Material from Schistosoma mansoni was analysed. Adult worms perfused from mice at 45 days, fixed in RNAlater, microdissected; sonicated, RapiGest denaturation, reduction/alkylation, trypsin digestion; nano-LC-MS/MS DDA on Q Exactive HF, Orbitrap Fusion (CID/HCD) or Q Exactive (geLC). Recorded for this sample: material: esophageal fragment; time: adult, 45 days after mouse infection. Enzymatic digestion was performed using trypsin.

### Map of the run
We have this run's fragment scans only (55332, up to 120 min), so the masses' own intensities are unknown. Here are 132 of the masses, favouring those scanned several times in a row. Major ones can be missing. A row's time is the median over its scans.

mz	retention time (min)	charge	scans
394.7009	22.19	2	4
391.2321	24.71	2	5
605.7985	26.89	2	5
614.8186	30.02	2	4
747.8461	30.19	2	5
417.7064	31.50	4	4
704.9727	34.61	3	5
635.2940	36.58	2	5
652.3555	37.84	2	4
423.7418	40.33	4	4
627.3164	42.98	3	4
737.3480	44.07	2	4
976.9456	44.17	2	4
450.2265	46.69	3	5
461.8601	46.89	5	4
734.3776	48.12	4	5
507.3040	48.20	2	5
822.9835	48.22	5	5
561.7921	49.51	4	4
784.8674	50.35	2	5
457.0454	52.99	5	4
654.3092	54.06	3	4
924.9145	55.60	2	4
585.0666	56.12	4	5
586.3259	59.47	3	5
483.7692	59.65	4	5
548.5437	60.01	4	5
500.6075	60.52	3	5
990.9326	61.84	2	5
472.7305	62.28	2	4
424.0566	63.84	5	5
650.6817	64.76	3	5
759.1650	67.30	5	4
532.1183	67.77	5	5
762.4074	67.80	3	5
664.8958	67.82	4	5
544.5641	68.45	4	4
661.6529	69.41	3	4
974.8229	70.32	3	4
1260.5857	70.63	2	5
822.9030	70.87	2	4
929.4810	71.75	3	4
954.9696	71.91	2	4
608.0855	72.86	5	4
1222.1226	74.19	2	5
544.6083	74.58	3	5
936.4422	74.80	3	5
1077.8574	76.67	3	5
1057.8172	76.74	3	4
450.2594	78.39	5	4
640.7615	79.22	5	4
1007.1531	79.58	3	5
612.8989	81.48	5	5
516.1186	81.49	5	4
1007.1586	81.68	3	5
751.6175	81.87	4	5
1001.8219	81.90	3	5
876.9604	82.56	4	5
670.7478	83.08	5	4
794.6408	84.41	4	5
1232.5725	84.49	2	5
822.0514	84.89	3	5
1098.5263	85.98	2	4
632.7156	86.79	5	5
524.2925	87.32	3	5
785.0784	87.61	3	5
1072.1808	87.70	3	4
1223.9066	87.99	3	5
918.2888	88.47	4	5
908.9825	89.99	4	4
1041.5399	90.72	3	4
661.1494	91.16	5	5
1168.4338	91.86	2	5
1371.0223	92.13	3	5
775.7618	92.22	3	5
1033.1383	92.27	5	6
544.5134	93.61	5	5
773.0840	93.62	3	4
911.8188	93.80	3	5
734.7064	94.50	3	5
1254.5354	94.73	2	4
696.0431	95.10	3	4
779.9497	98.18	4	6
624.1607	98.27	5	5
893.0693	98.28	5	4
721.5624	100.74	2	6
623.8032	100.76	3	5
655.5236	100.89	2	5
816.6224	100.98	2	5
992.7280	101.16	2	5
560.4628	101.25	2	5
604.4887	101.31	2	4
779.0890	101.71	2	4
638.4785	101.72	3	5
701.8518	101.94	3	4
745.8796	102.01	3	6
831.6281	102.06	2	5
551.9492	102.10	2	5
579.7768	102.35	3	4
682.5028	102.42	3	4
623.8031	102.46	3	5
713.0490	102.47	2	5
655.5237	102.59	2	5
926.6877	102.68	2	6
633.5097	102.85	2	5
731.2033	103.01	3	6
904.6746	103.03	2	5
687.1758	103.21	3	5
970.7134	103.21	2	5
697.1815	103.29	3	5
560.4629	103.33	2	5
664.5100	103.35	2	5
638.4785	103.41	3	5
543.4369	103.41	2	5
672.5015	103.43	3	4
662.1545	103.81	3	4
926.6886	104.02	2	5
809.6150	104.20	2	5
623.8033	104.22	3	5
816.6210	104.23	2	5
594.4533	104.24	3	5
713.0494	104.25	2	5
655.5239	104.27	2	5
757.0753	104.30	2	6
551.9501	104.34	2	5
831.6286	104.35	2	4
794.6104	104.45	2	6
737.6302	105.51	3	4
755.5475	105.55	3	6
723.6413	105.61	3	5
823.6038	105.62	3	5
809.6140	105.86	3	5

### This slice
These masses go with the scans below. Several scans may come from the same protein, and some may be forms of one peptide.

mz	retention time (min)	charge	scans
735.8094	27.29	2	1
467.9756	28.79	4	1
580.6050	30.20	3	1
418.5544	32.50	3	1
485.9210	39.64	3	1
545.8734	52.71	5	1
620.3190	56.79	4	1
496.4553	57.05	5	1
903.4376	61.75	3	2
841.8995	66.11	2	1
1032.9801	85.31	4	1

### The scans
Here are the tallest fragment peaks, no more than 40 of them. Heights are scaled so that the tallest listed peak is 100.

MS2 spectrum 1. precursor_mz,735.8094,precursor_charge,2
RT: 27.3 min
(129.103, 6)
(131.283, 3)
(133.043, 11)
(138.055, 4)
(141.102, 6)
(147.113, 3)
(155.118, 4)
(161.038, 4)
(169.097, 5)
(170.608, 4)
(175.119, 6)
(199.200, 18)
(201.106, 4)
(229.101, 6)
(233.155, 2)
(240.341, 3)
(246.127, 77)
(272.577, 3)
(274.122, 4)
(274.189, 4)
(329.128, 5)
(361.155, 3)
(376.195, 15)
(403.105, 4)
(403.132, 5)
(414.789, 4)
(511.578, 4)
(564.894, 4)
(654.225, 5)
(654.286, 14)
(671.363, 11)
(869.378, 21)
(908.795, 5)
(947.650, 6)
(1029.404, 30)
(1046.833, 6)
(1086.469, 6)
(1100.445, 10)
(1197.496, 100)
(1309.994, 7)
Peptide call: C(cam)IPAC(cam)SQYDNSR
Certainty: 0.99
Runners-up: none in contention
From: 200-kDa GPI-anchored surface glycoprotein (A0A3Q0KCT5)
Labelled peaks: 175.119 is y1; 376.195 is y3; 654.286 is y5; 869.378 is y7; 1029.404 is y8; 1100.445 is y9; 1197.496 is y10; 274.122 is b2; 133.043 is a1; 246.127 is a2; 141.102 is int(PA-CO); 169.097 is int(PA); 329.128 is int(PAC(cam))

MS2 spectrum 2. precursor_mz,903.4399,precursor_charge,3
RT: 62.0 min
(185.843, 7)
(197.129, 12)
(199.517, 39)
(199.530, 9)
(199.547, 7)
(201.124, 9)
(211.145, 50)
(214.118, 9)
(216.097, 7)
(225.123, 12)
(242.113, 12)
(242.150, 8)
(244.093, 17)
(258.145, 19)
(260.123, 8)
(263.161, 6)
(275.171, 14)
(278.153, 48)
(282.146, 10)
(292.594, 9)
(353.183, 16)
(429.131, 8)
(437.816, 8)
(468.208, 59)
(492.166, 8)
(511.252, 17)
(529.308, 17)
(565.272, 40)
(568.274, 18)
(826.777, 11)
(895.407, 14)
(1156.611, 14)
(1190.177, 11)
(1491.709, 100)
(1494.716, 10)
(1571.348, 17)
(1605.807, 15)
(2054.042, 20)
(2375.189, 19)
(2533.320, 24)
Peptide call: (pyro)-QLQDLFDNDKNTHGLFHAELNQK
Certainty: 0.60
Runners-up: none in contention
From: 200-kDa GPI-anchored surface glycoprotein (A0A3Q0KCT5), if the peptide is right
Labelled peaks: 275.171 is y2; 1156.611 is y10; 225.123 is b2; 353.183 is b3; 468.208 is b4; 258.145 is y2-NH3; 197.129 is a2

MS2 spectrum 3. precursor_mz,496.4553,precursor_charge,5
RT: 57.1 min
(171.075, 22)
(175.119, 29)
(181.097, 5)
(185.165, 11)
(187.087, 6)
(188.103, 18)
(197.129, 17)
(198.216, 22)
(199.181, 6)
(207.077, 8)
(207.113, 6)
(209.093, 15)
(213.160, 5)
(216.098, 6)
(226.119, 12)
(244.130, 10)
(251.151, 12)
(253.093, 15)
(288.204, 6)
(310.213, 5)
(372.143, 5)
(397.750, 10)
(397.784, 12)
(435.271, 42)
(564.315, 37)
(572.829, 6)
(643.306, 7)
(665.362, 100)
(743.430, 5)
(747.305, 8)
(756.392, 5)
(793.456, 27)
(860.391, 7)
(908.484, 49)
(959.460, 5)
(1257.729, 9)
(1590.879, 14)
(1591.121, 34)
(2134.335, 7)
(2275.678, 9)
Peptide call: NTPVLLHDHDEWLDKTEFLR
Certainty: 0.90
Runners-up: none in contention
From: N-acyl-aliphatic-L-amino acid amidohydrolase (C4Q2I8)
Labelled peaks: 175.119 is y1; 288.204 is y2; 435.271 is y3; 564.315 is y4; 665.362 is y5; 793.456 is y6; 908.484 is y7; 216.098 is b2; 188.103 is a2; 185.165 is int(VL-CO); 197.129 is int(PV); 213.160 is int(VL); 244.130 is int(DK); 251.151 is int(LH); 253.093 is int(HD); 310.213 is int(PVL)

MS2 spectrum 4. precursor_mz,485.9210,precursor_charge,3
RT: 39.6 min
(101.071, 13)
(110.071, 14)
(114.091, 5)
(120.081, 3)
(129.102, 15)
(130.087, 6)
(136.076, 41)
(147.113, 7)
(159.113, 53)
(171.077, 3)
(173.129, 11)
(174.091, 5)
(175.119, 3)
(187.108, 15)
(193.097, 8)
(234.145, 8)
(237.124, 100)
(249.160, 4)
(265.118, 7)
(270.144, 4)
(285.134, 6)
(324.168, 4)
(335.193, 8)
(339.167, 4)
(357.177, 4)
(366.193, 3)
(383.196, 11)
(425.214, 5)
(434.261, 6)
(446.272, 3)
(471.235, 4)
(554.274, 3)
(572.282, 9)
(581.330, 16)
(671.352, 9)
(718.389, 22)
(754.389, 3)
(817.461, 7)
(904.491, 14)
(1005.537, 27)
Peptide call: TYSVTSVHFVTSK
Certainty: 0.99
Runners-up: none in contention
From: 200-kDa GPI-anchored surface glycoprotein (A0A3Q0KCT5)
Labelled peaks: 147.113 is y1; 234.145 is y2; 335.193 is y3; 434.261 is y4; 581.330 is y5; 718.389 is y6; 817.461 is y7; 904.491 is y8; 1005.537 is y9; 265.118 is b2; 129.102 is y1-H2O; 130.087 is y1-NH3; 237.124 is a2; 159.113 is int(SV-CO); 187.108 is int(SV); 285.134 is int(HF); 324.168 is int(SVH); 425.214 is int(TSVH); 471.235 is int(SVHF); 110.071 is imm(H); 120.081 is imm(F); 136.076 is imm(Y)

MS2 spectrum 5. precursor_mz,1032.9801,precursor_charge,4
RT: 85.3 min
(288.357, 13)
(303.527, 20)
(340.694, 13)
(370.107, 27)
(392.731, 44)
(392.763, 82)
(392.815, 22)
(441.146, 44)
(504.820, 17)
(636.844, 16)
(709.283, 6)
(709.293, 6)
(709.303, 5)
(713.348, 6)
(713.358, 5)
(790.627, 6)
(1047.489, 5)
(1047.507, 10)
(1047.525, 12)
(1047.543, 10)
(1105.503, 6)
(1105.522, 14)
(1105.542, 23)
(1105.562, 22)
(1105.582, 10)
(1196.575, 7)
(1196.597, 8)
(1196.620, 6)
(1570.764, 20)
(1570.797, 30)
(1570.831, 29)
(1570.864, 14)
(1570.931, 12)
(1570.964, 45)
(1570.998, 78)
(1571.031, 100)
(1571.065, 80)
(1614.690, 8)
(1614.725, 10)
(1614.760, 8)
Peptide call: none found

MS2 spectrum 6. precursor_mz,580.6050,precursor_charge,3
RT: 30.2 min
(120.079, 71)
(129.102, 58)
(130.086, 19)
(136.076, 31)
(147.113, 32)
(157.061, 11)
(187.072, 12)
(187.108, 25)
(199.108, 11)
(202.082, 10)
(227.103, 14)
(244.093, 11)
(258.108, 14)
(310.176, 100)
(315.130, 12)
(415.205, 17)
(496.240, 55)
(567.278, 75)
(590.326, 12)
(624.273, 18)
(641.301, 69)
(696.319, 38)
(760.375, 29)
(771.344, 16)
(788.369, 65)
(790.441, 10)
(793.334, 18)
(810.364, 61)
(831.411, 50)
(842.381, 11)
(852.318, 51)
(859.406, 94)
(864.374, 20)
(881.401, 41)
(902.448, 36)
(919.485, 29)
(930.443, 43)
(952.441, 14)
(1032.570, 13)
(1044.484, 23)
Peptide call: SNGRPEFAANEAGEYK
Certainty: 0.99
Runners-up: none in contention
From: Putative copii-coated vesicle membrane protein P24 (G4VE02)
Labelled peaks: 147.113 is y1; 310.176 is y2; 496.240 is y4; 567.278 is y5; 696.319 is y6; 810.364 is y7; 881.401 is y8; 952.441 is y9; 202.082 is b2; 415.205 is b4; 641.301 is b6; 788.369 is b7; 859.406 is b8; 930.443 is b9; 1044.484 is b10; 129.102 is y1-H2O; 130.086 is y1-NH3; 793.334 is y7-NH3; 864.374 is y8-NH3; 624.273 is b6-NH3; 771.344 is b7-NH3; 842.381 is b8-NH3; 760.375 is a7; 831.411 is a8; 902.448 is a9; 187.072 is int(GE); 199.108 is int(PE-CO); 227.103 is int(PE); 244.093 is int(NE); 258.108 is int(EAG); 315.130 is int(ANE); 120.079 is imm(F); 136.076 is imm(Y)

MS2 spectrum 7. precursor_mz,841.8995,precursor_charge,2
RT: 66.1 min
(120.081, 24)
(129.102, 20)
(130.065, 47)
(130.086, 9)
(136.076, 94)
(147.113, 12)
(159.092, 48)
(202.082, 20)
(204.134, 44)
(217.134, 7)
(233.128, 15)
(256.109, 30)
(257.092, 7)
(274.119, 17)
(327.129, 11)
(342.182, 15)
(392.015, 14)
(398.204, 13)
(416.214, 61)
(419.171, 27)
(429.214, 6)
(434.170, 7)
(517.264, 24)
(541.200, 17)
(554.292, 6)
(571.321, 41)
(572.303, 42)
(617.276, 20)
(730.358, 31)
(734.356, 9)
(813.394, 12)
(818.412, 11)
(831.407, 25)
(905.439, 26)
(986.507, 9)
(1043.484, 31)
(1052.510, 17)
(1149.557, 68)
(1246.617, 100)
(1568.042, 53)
Peptide call: WSYPPFSGMITPDGK
Certainty: 0.99
Runners-up: none in contention
From: N-acyl-aliphatic-L-amino acid amidohydrolase (C4Q2I8)
Labelled peaks: 147.113 is y1; 204.134 is y2; 416.214 is y4; 517.264 is y5; 818.412 is y8; 905.439 is y9; 1052.510 is y10; 1149.557 is y11; 1246.617 is y12; 274.119 is b2; 129.102 is y1-H2O; 130.086 is y1-NH3; 398.204 is y4-H2O; 256.109 is b2-H2O; 419.171 is b3-H2O; 342.182 is int(PPF); 429.214 is int(PPFS); 617.276 is int(PPFSGM); 120.081 is imm(F); 136.076 is imm(Y); 159.092 is imm(W)

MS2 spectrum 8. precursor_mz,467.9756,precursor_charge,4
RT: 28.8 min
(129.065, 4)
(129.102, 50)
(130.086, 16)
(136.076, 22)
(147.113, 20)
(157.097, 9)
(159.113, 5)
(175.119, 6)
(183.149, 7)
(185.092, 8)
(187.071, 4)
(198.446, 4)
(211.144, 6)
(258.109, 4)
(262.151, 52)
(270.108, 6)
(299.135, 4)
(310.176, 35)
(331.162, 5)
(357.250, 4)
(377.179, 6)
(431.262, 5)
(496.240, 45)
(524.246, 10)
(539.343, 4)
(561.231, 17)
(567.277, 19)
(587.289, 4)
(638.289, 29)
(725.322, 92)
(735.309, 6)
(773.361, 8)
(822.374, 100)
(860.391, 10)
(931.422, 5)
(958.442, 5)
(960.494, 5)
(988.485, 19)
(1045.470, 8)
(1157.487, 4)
Against scan 6, this peptide measures about 129.08 Da heavier. Shared peaks include that scan's y1, y2, y4 and y5. Shifted by that mass: that scan's b2 to 331.162 (b3 here), b8 to 988.485 (b9 here).
Peptide call: KSN(deam)GRPEFAANEAGEYK
Certainty: 0.85
Runners-up: none in contention
From: Putative copii-coated vesicle membrane protein P24 (G4VE02)
Labelled peaks: 147.113 is y1; 310.176 is y2; 496.240 is y4; 567.277 is y5; 331.162 is b3; 988.485 is b9; 587.289 is b11++; 129.102 is y1-H2O; 130.086 is y1-NH3; 377.179 is b7-NH3++; 960.494 is a9; 258.109 is int(EAG); 136.076 is imm(Y)

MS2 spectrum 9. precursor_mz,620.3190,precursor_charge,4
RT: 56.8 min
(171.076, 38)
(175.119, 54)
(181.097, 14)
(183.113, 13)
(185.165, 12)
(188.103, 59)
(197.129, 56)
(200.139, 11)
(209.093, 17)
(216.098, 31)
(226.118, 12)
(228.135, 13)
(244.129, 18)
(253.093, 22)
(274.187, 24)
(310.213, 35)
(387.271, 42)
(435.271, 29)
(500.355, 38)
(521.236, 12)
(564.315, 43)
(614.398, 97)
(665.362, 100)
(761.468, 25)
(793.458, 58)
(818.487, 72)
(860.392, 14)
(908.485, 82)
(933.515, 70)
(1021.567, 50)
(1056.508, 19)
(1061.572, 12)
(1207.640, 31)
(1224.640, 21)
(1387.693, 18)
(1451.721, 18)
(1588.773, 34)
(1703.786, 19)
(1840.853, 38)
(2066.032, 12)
Same neutral mass as scan 3, at another charge and at about the same time. Recurring here: that scan's b2, y1, y3, y4, y5, y6 and y7.
Peptide call: NTPVLLHDHDEWLDKTEFLR
Certainty: 0.99
Runners-up: none in contention
From: N-acyl-aliphatic-L-amino acid amidohydrolase (C4Q2I8)
Labelled peaks: 175.119 is y1; 435.271 is y3; 564.315 is y4; 665.362 is y5; 793.458 is y6; 908.485 is y7; 1021.567 is y8; 1207.640 is y9; 1451.721 is y11; 1588.773 is y12; 1840.853 is y14; 216.098 is b2; 188.103 is a2; 197.129 is int(PV); 244.129 is int(DK); 253.093 is int(HD); 310.213 is int(PVL)

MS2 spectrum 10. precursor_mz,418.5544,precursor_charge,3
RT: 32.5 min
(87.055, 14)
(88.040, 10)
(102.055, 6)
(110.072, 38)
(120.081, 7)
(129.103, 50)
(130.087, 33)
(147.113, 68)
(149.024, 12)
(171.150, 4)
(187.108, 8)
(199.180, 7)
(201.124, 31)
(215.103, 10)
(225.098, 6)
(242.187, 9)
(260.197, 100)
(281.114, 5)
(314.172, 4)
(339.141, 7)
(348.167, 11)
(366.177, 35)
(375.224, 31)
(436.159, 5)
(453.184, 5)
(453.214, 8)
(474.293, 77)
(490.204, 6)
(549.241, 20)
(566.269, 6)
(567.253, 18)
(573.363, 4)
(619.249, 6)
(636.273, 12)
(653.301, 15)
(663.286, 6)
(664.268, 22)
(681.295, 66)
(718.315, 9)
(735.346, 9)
Peptide call: DLHSNNVVDIK
Certainty: 0.99
Runners-up: none in contention
From: 200-kDa GPI-anchored surface glycoprotein (A0A3Q0KCT5)
Labelled peaks: 147.113 is y1; 260.197 is y2; 375.224 is y3; 474.293 is y4; 573.363 is y5; 366.177 is b3; 453.214 is b4; 567.253 is b5; 681.295 is b6; 129.103 is y1-H2O; 130.087 is y1-NH3; 242.187 is y2-H2O; 348.167 is b3-H2O; 549.241 is b5-H2O; 663.286 is b6-H2O; 664.268 is b6-NH3; 88.040 is a1; 201.124 is a2; 653.301 is a6; 187.108 is int(VD-CO); 215.103 is int(VD); 225.098 is int(HS); 314.172 is int(VVD); 339.141 is int(HSN); 453.184 is int(HSNN); 87.055 is imm(N); 110.072 is imm(H)

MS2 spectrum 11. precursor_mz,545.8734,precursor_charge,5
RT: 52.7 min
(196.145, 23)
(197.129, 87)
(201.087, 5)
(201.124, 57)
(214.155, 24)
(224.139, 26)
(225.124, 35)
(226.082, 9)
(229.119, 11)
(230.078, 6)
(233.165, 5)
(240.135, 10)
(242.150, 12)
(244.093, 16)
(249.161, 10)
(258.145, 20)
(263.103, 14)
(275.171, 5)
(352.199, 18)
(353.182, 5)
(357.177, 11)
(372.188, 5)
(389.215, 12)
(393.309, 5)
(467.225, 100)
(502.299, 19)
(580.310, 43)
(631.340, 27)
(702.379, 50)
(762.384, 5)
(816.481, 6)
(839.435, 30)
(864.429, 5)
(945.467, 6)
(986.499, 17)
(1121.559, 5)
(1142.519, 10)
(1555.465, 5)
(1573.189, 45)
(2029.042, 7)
Peptide call: QLQDLFDNDKNTHGLFHAELNQK
Certainty: 0.90
Runners-up: none in contention
From: 200-kDa GPI-anchored surface glycoprotein (A0A3Q0KCT5)
Labelled peaks: 275.171 is y2; 389.215 is y3; 502.299 is y4; 631.340 is y5; 702.379 is y6; 839.435 is y7; 986.499 is y8; 242.150 is b2; 258.145 is y2-NH3; 372.188 is y3-NH3; 224.139 is b2-H2O; 225.124 is b2-NH3; 352.199 is b3-H2O; 353.182 is b3-NH3; 467.225 is b4-H2O; 580.310 is b5-H2O; 214.155 is a2; 201.087 is int(AE); 201.124 is int(DL-CO); 229.119 is int(DL); 230.078 is int(DN); 244.093 is int(QD); 263.103 is int(FD); 357.177 is int(LQD)

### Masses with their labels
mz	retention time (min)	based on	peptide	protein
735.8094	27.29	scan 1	C(cam)IPAC(cam)SQYDNSR	200-kDa GPI-anchored surface glycoprotein (A0A3Q0KCT5)
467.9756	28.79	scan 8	KSN(deam)GRPEFAANEAGEYK	Putative copii-coated vesicle membrane protein P24 (G4VE02)
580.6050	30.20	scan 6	SNGRPEFAANEAGEYK	Putative copii-coated vesicle membrane protein P24 (G4VE02)
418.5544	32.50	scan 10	DLHSNNVVDIK	200-kDa GPI-anchored surface glycoprotein (A0A3Q0KCT5)
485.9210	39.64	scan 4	TYSVTSVHFVTSK	200-kDa GPI-anchored surface glycoprotein (A0A3Q0KCT5)
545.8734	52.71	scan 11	QLQDLFDNDKNTHGLFHAELNQK	200-kDa GPI-anchored surface glycoprotein (A0A3Q0KCT5)
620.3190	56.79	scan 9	NTPVLLHDHDEWLDKTEFLR	N-acyl-aliphatic-L-amino acid amidohydrolase (C4Q2I8)
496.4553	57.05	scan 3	NTPVLLHDHDEWLDKTEFLR	N-acyl-aliphatic-L-amino acid amidohydrolase (C4Q2I8)
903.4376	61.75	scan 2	(pyro)-QLQDLFDNDKNTHGLFHAELNQK (uncertain)	200-kDa GPI-anchored surface glycoprotein (A0A3Q0KCT5), if the peptide is right
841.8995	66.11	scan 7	WSYPPFSGMITPDGK	N-acyl-aliphatic-L-amino acid amidohydrolase (C4Q2I8)
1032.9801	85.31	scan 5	not assigned	-

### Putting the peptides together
- Scans 1, 4, 10 and 11: 4 peptides of 200-kDa GPI-anchored surface glycoprotein (A0A3Q0KCT5). These scans cover residues 20-30, 45-67, 126-137 and 235-247 of its 1679 residues. Scan 2 may belong here too.
- Scans 3, 7 and 9: 2 peptides of N-acyl-aliphatic-L-amino acid amidohydrolase (C4Q2I8). These scans cover residues 92-106 and 394-413 of its 429 residues.
- Scans 6 and 8: 2 peptides of Putative copii-coated vesicle membrane protein P24 (G4VE02). These scans cover residues 72-88 of its 198 residues.